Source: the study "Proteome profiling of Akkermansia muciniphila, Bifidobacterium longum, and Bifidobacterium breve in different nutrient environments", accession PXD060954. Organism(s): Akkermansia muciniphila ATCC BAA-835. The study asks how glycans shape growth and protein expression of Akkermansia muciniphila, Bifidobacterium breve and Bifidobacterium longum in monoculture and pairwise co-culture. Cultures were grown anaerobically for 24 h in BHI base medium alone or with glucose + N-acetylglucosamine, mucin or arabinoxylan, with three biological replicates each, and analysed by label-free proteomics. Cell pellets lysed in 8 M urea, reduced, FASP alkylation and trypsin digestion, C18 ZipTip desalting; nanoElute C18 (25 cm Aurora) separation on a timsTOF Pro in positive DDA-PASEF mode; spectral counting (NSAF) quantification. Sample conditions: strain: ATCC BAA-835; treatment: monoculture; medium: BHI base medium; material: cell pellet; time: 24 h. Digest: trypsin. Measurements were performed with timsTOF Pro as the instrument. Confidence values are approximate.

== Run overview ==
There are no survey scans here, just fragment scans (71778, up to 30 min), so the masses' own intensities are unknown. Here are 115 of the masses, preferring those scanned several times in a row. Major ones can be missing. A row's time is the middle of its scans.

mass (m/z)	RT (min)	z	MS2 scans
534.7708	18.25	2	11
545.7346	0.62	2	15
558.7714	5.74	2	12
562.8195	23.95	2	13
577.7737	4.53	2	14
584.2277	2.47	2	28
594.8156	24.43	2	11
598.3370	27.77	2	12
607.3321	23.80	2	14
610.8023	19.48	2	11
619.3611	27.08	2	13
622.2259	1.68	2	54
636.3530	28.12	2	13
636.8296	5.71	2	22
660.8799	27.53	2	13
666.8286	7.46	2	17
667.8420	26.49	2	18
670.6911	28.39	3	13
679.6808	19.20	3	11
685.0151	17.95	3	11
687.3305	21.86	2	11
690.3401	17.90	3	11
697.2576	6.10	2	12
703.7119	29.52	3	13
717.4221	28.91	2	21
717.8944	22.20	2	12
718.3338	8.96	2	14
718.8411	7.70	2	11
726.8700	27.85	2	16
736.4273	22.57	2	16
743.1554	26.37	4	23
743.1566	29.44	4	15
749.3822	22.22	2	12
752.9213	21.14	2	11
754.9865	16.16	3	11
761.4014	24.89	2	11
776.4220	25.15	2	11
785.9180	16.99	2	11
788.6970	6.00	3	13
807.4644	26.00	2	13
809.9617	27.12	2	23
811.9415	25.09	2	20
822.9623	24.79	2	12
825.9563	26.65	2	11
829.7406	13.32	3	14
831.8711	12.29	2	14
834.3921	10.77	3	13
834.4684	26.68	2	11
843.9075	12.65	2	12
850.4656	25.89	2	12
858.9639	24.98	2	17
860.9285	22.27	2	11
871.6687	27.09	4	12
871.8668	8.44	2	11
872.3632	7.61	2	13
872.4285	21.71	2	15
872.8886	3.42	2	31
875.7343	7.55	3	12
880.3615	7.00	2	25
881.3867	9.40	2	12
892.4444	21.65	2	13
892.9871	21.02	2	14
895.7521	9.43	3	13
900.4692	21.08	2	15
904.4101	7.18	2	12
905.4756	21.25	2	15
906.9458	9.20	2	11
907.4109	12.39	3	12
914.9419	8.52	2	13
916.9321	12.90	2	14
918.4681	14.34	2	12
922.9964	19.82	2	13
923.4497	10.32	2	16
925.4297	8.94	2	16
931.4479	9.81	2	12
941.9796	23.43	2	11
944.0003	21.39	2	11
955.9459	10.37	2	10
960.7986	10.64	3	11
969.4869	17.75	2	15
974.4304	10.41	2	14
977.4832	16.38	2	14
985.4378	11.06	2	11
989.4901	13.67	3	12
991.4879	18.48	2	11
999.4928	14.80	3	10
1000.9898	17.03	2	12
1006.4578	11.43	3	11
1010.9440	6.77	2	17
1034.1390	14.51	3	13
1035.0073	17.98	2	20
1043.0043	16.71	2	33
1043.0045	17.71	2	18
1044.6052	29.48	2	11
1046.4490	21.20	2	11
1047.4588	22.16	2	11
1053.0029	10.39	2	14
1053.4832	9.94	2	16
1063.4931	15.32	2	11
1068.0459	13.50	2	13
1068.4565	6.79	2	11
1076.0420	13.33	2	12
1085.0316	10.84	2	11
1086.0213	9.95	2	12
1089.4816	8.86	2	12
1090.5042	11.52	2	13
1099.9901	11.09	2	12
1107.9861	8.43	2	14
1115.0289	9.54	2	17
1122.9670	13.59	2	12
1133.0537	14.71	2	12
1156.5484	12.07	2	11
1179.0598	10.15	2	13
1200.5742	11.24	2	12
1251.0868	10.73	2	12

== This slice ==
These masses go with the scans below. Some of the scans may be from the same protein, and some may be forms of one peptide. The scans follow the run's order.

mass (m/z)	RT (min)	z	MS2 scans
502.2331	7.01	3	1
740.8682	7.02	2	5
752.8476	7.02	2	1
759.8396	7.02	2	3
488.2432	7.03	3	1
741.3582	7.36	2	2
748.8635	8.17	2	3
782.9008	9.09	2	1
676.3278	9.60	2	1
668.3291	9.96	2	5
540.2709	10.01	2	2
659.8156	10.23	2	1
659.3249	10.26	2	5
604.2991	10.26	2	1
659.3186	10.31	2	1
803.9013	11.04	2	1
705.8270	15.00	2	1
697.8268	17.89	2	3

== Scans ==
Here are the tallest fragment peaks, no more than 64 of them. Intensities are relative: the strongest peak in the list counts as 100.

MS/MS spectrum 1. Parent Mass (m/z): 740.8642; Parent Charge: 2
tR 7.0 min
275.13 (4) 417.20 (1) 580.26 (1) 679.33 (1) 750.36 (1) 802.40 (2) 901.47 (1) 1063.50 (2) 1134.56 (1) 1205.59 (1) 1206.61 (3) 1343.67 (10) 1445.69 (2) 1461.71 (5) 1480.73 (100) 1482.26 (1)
Hits:
1. HHAAYVAGANAAAEK [99%]
Peak annotations:
b2	275.13
b4	417.20
b5	580.26
b6	679.33
b7	750.36
y9	802.40
y10	901.47
b11	1063.50
y13	1206.61
y14	1343.67
precursor	1480.73

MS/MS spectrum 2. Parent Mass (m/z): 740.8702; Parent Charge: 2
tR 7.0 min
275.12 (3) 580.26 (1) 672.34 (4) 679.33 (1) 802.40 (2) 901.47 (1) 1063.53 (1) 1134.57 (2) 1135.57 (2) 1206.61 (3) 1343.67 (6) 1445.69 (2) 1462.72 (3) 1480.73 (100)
The same precursor as scan 1 and at about the same time. Recurring here: scan 1's b2, b5, b6, y9, y10, y13 and y14.
Hits:
1. HHAAYVAGANAAAEK [90%]
Peak annotations:
b2	275.12
b5	580.26
y14^2	672.34
b6	679.33
y9	802.40
y10	901.47
y12	1135.57
y13	1206.61
y14	1343.67
precursor	1480.73

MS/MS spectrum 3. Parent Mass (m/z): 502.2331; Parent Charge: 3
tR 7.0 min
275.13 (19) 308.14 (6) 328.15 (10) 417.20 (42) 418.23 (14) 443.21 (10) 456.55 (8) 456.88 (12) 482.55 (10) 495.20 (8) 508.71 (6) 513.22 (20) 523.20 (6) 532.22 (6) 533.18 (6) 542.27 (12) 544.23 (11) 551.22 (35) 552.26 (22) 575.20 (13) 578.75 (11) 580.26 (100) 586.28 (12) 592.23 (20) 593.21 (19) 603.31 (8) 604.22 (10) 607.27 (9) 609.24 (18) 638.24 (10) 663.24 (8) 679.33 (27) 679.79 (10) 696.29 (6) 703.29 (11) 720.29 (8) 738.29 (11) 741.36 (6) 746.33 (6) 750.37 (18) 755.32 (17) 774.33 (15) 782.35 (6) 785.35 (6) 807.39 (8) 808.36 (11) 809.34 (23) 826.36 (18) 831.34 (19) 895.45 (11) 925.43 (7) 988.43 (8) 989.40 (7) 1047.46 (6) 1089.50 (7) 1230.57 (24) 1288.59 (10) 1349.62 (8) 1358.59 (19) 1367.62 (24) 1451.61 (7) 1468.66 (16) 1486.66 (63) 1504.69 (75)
Hits: none found

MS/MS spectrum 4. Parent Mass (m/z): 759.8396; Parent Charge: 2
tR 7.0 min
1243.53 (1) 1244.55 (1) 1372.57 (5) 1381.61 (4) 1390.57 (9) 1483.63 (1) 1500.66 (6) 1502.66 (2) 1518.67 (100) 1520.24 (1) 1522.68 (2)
Hits:
1. HHAAYVAGANAAAEK plus a calcium ion in place of two protons (+37.947 Da), site not determined [40%]
2. anything else [60%]
Peak annotations:
y13	1244.55
b14	1372.57
y14	1381.61
precursor	1518.67

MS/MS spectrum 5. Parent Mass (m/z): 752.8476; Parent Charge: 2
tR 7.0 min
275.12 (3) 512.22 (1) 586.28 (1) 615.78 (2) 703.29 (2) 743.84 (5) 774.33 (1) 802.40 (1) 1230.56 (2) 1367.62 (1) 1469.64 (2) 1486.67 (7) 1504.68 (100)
Hits: unidentified

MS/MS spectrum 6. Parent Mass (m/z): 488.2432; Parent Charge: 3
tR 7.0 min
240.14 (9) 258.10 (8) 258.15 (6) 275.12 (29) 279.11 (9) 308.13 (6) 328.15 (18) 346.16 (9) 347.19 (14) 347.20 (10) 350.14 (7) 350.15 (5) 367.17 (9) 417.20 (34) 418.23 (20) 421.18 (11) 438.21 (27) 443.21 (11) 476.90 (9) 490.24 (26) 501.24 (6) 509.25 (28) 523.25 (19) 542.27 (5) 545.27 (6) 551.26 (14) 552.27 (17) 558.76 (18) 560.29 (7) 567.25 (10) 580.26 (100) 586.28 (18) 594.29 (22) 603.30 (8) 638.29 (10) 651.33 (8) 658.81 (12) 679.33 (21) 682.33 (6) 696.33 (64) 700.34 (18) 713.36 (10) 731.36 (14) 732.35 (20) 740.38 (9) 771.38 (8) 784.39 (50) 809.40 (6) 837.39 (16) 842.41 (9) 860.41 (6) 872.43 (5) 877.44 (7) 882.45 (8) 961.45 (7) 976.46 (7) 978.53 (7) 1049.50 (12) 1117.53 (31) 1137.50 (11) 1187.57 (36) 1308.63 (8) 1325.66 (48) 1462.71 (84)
Hits: none found

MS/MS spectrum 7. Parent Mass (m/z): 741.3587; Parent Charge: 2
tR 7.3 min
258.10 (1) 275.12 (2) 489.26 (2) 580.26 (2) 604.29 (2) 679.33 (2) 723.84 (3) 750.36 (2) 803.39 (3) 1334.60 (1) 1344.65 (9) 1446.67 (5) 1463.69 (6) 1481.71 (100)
Relative to scan 2, the neutral mass is about 0.98 Da heavier. Shared peaks include that scan's b2, b5 and b6. Shifted by that mass: scan 2's y9 to 803.39, y14 to 1344.65.
Hits:
1. HHAAYVAGAN[Deamidated]AAAEK [98%]
Peak annotations:
b2	275.12
y5	489.26
b5	580.26
y6	604.29
b6	679.33
b7	750.36
y9	803.39
y14	1344.65
precursor	1481.71

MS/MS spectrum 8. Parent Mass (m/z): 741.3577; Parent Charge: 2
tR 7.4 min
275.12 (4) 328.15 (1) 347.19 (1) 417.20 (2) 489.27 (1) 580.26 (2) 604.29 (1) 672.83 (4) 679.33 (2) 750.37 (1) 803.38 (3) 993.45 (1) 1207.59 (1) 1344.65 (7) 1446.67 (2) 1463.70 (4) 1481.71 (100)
Same precursor as scan 7 and at about the same time. Recurring here: scan 7's b2, b5, b6, b7, y5, y6, y9 and y14.
Hits:
1. HHAAYVAGAN[Deamidated]AAAEK [99%]
Peak annotations:
b2	275.12
b3-H2O	328.15
y3	347.19
b4	417.20
y5	489.27
b5	580.26
y6	604.29
y14^2	672.83
b6	679.33
b7	750.37
y9	803.38
b10	993.45
y13	1207.59
y14	1344.65
precursor	1481.71

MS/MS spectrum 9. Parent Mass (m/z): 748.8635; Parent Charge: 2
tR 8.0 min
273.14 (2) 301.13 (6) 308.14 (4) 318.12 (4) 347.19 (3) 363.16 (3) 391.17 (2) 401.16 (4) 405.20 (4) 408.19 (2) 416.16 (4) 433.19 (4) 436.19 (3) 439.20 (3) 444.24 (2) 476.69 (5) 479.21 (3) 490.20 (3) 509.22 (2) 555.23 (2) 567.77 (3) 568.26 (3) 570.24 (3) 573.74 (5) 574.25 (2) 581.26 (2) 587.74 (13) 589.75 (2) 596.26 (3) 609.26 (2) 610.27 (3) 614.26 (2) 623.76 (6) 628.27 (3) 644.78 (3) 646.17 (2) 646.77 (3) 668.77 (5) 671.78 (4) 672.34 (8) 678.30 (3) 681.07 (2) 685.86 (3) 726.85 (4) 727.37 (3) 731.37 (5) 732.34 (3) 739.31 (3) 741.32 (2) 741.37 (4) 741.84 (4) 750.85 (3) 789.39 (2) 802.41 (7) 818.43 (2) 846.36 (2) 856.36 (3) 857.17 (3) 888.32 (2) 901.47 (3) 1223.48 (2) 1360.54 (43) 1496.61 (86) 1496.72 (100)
Hits:
1. H[Oxidation]HAAYVAGANAAAEK [35%]
2. anything else [65%]
Peak annotations:
y3	347.19
a4	405.20
b4	433.19
b5	596.26
y14^2	672.34
y8	731.37
y9	802.41
y10	901.47
precursor	1496.72

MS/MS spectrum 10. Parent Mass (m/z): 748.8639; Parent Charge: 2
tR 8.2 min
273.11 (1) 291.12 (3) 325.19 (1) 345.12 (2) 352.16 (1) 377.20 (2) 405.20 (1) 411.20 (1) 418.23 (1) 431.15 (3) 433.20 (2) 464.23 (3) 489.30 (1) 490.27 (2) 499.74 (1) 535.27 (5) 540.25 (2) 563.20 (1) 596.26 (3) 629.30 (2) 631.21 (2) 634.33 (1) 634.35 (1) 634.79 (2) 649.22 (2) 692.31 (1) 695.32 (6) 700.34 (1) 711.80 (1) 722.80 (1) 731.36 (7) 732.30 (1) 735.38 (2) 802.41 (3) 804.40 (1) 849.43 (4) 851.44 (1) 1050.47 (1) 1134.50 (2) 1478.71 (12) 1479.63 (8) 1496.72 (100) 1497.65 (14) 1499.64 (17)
Hits:
1. HH[Oxidation]AAYVAGANAAAEK [20%]
2. H[Oxidation]HAAYVAGANAAAEK [20%]
3. anything else [60%]
Positional isomers that this scan does not fully resolve.
Peak annotations (top candidate):
b2-H2O	273.11
b2	291.12
y4	418.23
b4	433.20
b11^2	540.25
b5	596.26
b6	695.32
y8	731.36
y9	802.41
precursor	1496.72

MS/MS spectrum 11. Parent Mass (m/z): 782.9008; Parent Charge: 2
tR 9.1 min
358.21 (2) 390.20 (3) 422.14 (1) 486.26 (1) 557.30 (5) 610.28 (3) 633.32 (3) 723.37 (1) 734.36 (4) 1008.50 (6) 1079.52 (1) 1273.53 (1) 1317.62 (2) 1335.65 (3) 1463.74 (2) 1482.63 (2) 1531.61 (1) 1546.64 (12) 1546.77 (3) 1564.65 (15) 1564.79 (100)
Hits:
1. TKQQAPSTIGYADGK [99%]
Peak annotations:
b3	358.21
y4	390.20
b4	486.26
b5	557.30
y6	610.28
y7	723.37
y10	1008.50
y13	1335.65
y14	1463.74
precursor	1564.79

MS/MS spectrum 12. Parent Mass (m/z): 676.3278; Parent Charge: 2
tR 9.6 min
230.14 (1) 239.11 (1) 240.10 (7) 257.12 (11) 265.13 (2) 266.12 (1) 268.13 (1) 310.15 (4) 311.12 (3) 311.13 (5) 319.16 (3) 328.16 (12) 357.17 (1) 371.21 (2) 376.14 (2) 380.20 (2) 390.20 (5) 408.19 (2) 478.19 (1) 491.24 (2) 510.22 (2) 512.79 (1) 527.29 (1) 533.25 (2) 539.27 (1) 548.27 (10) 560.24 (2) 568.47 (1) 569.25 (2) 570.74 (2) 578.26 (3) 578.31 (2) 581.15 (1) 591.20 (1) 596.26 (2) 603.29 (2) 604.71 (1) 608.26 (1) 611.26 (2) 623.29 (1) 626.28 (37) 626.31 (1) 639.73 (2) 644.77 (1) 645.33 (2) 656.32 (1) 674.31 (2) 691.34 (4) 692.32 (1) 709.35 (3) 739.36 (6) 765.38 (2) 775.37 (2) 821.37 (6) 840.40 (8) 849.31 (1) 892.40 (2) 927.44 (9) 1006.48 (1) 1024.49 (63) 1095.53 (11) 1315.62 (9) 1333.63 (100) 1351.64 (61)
Hits: unassigned

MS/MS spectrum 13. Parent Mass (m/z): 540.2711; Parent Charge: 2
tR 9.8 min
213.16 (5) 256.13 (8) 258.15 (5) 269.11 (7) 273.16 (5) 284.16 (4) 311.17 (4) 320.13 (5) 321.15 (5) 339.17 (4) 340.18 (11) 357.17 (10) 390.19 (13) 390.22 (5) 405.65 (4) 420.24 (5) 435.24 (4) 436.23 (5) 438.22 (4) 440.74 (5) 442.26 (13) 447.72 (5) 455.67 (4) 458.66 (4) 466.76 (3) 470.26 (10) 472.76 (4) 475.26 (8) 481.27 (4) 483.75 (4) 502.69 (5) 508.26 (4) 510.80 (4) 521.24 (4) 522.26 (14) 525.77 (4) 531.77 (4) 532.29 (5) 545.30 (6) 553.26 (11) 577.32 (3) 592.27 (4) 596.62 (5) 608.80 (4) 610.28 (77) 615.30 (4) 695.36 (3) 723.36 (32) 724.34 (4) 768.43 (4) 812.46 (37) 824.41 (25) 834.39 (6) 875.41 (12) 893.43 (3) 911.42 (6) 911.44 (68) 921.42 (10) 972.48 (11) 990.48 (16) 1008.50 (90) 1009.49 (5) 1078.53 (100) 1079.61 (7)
Compared with scan 11, this peptide measures about 485.26 Da lighter. Recurring here: scan 11's y4, y6, y7 and y10.
Hits:
1. APSTIGYADGK [99%]
Peak annotations:
b3	256.13
b4-H2O	339.17
b4	357.17
y4	390.19
a5	442.26
y9-NH3^2	447.72
b5	470.26
y5	553.26
y6-H2O	592.27
y6	610.28
y7	723.36
y8	824.41
y9-H2O	893.43
y9	911.44
y10-H2O	990.48
y10	1008.50

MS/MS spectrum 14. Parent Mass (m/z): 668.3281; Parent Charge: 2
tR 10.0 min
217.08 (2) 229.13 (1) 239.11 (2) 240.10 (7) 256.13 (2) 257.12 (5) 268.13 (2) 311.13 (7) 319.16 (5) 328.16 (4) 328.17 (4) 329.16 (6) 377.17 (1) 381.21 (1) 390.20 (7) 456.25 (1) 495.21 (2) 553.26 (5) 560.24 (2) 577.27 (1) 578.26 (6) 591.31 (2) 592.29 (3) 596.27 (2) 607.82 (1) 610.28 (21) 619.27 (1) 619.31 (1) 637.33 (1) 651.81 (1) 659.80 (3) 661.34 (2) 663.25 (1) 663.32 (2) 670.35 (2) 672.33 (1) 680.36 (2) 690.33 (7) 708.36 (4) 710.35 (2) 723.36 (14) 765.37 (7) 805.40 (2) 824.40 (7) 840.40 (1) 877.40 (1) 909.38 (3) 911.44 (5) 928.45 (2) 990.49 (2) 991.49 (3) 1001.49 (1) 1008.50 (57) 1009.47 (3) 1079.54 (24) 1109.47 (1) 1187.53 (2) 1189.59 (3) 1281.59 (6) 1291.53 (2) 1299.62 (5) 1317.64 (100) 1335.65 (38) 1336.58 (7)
Relative to scan 11, this peptide measures about 229.15 Da lighter. Shared peaks include that scan's y4, y6, y7 and y10. Shifted by that mass: scan 11's b4 to 257.12 (b2 here), b5 to 328.16 (b3 here).
Hits:
1. QQAPSTIGYADGK [99%]
Peak annotations:
a2	229.13
b2-H2O	239.11
b2-NH3	240.10
b2	257.12
b3-NH3	311.13
y3	319.16
b3	328.16
y4	390.20
b5-NH3	495.21
y5	553.26
b6-NH3	596.27
y6	610.28
PSTIGY internal	619.31
b7-H2O	708.36
y7	723.36
b8-H2O	765.37
y8	824.40
y9	911.44
b9-H2O	928.45
y10-H2O	990.49
y10-H2O M+1	991.49
y10	1008.50
y11	1079.54
y12-H2O	1189.59
precursor	1335.65
Looks chimeric with: VQAEMDAAM[Oxidation]QAR [z=2] - y5 592.29, y6 663.32, y8 909.38, y10 1109.47

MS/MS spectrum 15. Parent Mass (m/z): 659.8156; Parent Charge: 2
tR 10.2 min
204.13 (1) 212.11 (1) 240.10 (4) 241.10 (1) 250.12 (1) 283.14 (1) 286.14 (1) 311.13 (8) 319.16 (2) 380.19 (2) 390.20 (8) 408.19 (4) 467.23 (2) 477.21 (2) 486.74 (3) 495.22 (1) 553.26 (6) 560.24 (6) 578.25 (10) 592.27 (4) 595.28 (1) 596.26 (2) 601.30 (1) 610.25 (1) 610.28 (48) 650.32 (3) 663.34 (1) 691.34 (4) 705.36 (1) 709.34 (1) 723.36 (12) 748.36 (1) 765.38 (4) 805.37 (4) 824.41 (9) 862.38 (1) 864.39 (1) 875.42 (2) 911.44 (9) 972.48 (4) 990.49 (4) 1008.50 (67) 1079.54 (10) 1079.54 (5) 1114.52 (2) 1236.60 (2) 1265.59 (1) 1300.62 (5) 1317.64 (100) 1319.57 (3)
Against scan 14, the neutral mass is about 17.02 Da lighter. Shared peaks include that scan's y4, y5, y6, y7, y8, y9, y10 and y11. Shifted by that mass: that scan's b2 to 240.10, b3 to 311.13.
Hits:
1. [Gln->pyro-Glu]-QQAPSTIGYADGK [99%]
Peak annotations:
y2	204.13
a2	212.11
b2	240.10
a3	283.14
b3	311.13
y3	319.16
a4	380.19
y4	390.20
b4	408.19
a5	467.23
b5-H2O	477.21
b5	495.22
y5	553.26
b6-H2O	578.25
y6-H2O	592.27
b6	596.26
y6	610.28
b7-H2O	691.34
y7-H2O	705.36
b7	709.34
y7	723.36
b8-H2O	748.36
y8	824.41
y9	911.44
y10-H2O	990.49
y10	1008.50
y11	1079.54

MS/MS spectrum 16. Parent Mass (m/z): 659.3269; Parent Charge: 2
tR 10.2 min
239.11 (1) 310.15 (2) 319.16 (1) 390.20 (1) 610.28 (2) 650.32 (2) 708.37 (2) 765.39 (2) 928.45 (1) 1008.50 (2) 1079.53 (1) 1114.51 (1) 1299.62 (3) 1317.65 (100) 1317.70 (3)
Hits: no peptide assigned

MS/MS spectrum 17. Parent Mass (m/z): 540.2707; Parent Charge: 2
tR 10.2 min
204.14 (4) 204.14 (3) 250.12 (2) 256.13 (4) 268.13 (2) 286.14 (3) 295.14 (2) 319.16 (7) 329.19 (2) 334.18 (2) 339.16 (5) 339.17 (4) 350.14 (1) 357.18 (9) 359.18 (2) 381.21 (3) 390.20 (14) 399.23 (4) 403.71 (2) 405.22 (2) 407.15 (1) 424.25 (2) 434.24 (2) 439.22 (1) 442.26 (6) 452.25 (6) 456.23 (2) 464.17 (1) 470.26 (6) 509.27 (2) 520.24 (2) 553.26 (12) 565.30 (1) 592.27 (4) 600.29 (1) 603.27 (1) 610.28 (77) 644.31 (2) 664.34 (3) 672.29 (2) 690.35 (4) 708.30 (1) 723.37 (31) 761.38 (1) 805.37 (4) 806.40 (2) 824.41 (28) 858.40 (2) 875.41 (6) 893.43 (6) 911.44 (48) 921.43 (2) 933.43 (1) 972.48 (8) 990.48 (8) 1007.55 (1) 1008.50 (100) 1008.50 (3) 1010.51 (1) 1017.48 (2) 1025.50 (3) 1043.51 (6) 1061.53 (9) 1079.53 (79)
Same precursor as scan 13 and at about the same time. The peaks in common include that scan's b5, y4, y5, y6, y7, y8, y9 and y10.
Hits:
1. APSTIGYADGK [99%]
Peak annotations:
y2	204.14
b3	256.13
y5-H2O^2	268.13
PST internal	286.14
y3	319.16
IGY internal	334.18
b4-H2O	339.16
YAD internal	350.14
b4	357.18
y4	390.20
PSTI internal	399.23
y8-H2O^2	403.71
GYAD internal	407.15
a5	442.26
b5-H2O	452.25
y9^2	456.23
b5	470.26
b6-H2O	509.27
y5	553.26
y6-H2O	592.27
y6	610.28
b7	690.35
y7	723.37
b8	761.38
y8-H2O	806.40
y8	824.41
b9-H2O	858.40
y9-H2O	893.43
y9	911.44
b10	933.43
y10-H2O	990.48
y10	1008.50
precursor	1079.53

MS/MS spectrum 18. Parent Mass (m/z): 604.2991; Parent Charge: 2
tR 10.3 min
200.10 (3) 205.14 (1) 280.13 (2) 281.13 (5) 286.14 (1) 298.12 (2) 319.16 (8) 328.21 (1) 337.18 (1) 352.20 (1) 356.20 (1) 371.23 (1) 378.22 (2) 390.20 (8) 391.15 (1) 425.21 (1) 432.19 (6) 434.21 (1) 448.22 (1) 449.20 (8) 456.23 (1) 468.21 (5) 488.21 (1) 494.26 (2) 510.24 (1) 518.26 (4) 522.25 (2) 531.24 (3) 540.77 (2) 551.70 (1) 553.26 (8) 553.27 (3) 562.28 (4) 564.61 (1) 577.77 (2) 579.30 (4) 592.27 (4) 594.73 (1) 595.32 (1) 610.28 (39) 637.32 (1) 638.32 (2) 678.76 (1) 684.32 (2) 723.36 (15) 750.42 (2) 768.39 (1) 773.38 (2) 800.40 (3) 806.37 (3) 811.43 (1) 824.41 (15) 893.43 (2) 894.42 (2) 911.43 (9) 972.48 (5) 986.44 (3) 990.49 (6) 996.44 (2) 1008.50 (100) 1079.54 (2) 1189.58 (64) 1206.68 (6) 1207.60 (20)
Compared with scan 13, this peptide measures about 128.06 Da heavier. The peaks in common include that scan's y4, y5, y6, y7, y8, y9 and y10.
Hits:
1. QAPSTIGYADGK [99%]
Peak annotations:
b2	200.10
b3-NH3	280.13
PST internal	286.14
y3	319.16
y4	390.20
y9^2	456.23
b5-NH3	468.21
y5	553.26
y6-H2O	592.27
y6	610.28
b7-NH3	638.32
y7	723.36
b8-H2O	800.40
y8	824.41
y9-H2O	893.43
y9-NH3	894.42
y9	911.43
y10-H2O	990.49
y10	1008.50
y11	1079.54
precursor	1207.60

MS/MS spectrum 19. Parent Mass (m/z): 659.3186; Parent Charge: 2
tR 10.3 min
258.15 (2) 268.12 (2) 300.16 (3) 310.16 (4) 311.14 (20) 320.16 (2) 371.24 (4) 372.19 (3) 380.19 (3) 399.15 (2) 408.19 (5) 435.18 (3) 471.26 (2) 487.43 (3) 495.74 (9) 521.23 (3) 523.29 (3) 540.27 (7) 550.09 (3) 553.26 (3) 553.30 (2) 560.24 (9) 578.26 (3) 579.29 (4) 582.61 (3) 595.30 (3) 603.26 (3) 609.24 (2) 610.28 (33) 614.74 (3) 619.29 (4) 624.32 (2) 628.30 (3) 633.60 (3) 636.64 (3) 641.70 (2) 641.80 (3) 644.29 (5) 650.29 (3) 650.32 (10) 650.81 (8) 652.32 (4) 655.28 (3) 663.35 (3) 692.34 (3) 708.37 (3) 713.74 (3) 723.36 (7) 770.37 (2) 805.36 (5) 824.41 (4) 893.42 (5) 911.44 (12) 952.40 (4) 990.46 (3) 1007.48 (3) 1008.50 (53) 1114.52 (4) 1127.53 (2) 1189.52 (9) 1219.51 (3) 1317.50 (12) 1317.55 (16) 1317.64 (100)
Hits: none found

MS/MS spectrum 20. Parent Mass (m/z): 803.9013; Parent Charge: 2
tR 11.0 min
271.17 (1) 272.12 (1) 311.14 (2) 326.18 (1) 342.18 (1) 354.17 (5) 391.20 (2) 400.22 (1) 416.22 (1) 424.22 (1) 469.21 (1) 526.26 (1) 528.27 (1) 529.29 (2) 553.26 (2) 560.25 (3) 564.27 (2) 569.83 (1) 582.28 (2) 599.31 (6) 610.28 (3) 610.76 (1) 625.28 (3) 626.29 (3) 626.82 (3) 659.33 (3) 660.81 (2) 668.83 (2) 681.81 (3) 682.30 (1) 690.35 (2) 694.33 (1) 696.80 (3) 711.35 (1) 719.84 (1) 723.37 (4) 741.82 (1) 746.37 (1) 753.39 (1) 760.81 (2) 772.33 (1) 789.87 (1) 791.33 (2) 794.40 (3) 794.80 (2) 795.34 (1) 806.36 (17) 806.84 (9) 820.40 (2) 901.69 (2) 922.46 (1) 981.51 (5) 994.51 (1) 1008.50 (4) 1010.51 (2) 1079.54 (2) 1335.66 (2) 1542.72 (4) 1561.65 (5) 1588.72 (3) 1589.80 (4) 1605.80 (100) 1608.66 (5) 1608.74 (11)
Hits:
1. [Acetyl]-TKQQAPSTIGYADGK [50%]
2. TK[Acetyl]QQAPSTIGYADGK [40%]
Positional isomers that this scan does not fully resolve.
Peak annotations (top candidate):
b3	400.22
b4	528.27
y5	553.26
b5-NH3	582.28
b5	599.31
y6	610.28
y13-H2O^2	659.33
y7	723.37
y10	1008.50
y11	1079.54
y13	1335.66

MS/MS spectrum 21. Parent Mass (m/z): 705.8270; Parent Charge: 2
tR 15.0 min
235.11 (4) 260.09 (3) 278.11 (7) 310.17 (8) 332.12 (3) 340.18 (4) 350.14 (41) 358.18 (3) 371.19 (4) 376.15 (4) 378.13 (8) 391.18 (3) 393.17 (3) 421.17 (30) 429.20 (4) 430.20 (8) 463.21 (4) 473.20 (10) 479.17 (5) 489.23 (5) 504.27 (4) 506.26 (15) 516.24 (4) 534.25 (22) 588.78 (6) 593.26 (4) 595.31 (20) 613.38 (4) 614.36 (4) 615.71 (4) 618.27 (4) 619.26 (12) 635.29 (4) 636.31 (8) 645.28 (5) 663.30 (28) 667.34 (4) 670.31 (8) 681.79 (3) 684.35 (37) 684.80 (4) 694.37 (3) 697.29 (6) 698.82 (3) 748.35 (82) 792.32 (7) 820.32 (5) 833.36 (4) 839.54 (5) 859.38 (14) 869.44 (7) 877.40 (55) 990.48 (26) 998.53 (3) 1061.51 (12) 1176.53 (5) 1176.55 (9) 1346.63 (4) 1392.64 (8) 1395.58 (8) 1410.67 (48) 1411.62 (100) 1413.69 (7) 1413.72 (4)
Hits:
1. AYDALEPM[Oxidation]LDEK [95%]
Peak annotations:
b2	235.11
b3-H2O	332.12
LEP internal	340.18
b3	350.14
PM[Oxidation]L internal	358.18
y3	391.18
b4	421.17
DALE internal	429.20
y7-H2O^2	430.20
YDAL internal	463.21
y4	504.27
a5	506.26
b5-H2O	516.24
b5	534.25
y10^2	588.78
b6-H2O	645.28
b6	663.30
y11^2	670.31
y6-CH4SO	684.35
y6	748.35
y7-H2O	859.38
y7	877.40
y8	990.48
y9	1061.51
y10	1176.55

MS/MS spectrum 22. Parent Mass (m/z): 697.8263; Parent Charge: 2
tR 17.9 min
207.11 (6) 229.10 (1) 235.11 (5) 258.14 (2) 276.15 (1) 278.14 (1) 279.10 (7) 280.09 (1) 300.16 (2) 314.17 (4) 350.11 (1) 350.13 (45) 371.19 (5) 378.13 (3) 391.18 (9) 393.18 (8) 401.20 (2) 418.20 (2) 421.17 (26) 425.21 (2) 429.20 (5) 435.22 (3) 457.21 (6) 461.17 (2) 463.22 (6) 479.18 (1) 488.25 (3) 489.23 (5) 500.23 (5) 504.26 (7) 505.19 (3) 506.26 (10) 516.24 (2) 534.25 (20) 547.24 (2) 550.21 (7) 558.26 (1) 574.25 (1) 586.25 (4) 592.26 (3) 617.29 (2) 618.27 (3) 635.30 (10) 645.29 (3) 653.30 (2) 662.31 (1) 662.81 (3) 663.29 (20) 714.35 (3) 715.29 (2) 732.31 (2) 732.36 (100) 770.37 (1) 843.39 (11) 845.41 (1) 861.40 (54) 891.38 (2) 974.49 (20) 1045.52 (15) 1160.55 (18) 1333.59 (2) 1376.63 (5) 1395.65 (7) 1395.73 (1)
Against scan 21, the neutral mass is about 16.00 Da lighter. Recurring here: that scan's b2, b3, b4, b5, b6, y3 and y4. Moved by the same mass: scan 21's y6 to 732.36, y7 to 861.40, y8 to 974.49, y9 to 1045.52, y10 to 1160.55.
Hits:
1. AYDALEPMLDEK [99%]
Peak annotations:
a2	207.11
b2	235.11
y2-H2O	258.14
y2	276.15
YD internal	279.10
DAL internal	300.16
ALE internal	314.17
b3	350.13
y3	391.18
a4	393.18
b4	421.17
DALE internal	429.20
PMLD internal	457.21
YDAL internal	463.22
y4	504.26
a5	506.26
b5-H2O	516.24
b5	534.25
PMLDE internal	586.25
y5-H2O	617.29
y5-NH3	618.27
y5	635.30
b6-H2O	645.29
y11-H2O^2	653.30
y11^2	662.31
b6	663.29
y6-H2O	714.35
y6	732.36
y7-H2O	843.39
y7	861.40
b8	891.38
y8	974.49
y9	1045.52
y10	1160.55

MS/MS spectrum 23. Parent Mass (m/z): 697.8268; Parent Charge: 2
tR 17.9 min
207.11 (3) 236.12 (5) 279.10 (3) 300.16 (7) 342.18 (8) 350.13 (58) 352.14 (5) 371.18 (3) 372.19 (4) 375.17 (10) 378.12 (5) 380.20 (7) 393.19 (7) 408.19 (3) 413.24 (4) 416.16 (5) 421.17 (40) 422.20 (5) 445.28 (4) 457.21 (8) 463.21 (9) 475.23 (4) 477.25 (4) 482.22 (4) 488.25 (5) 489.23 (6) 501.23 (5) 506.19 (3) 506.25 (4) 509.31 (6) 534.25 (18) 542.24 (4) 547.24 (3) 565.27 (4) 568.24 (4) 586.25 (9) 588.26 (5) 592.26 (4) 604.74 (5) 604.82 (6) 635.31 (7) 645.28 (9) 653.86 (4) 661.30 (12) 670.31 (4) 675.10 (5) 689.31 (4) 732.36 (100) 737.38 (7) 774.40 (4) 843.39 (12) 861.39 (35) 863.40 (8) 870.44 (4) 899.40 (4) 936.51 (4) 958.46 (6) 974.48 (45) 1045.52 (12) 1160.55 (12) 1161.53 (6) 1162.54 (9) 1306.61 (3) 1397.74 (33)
Same precursor as scan 22 and at about the same time. Recurring here: scan 22's b4, b5, y5, y6, y7, y8, y9 and y10.
Hits:
1. AYDALEPMLDEK [99%]
Peak annotations:
a2	207.11
YD internal	279.10
DAL internal	300.16
PML internal	342.18
b3	350.13
b4	421.17
y7-H2O^2	422.20
b5	534.25
PMLDE internal	586.25
y5	635.31
b6-H2O	645.28
precursor-NH3^2	689.31
y6	732.36
y7-H2O	843.39
y7	861.39
y8	974.48
y9	1045.52
y10	1160.55

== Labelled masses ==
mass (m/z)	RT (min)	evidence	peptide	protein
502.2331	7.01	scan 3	not assigned	-
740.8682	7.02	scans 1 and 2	HHAAYVAGANAAAEK	Superoxide dismutase (B2ULM5)
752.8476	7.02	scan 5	not assigned	-
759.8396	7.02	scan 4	HHAAYVAGANAAAEK + a calcium ion in place of two protons (+37.947 Da) (site open) (only a guess)	Superoxide dismutase (B2ULM5), if the peptide is right
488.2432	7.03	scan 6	not assigned	-
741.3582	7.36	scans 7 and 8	HHAAYVAGAN[Deamidated]AAAEK	Superoxide dismutase (B2ULM5)
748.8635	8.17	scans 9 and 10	H[Oxidation]HAAYVAGANAAAEK (only a guess)	Superoxide dismutase (B2ULM5), if the peptide is right
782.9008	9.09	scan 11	TKQQAPSTIGYADGK	Superoxide dismutase (B2ULM5)
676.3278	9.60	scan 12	not assigned	-
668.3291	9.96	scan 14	QQAPSTIGYADGK	Superoxide dismutase (B2ULM5)
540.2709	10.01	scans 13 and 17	APSTIGYADGK	Superoxide dismutase (B2ULM5)
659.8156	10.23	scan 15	[Gln->pyro-Glu]-QQAPSTIGYADGK	Superoxide dismutase (B2ULM5)
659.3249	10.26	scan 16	not assigned	-
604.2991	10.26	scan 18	QAPSTIGYADGK	Superoxide dismutase (B2ULM5)
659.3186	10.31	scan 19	not assigned	-
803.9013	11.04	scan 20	[Acetyl]-TKQQAPSTIGYADGK (site uncertain)	Superoxide dismutase (B2ULM5)
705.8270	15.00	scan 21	AYDALEPM[Oxidation]LDEK	Superoxide dismutase (B2ULM5)
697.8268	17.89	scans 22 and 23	AYDALEPMLDEK	Superoxide dismutase (B2ULM5)

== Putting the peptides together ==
- Scans 1, 2, 7, 8, 11, 13, 14, 15, 17, 18, 20, 21, 22 and 23: 6 peptides of Superoxide dismutase (Amuc_1592, B2ULM5). These scans cover residues 2-16, 25-36 and 45-59 of its 214 residues. Scans 4, 9 and 10 may belong here too.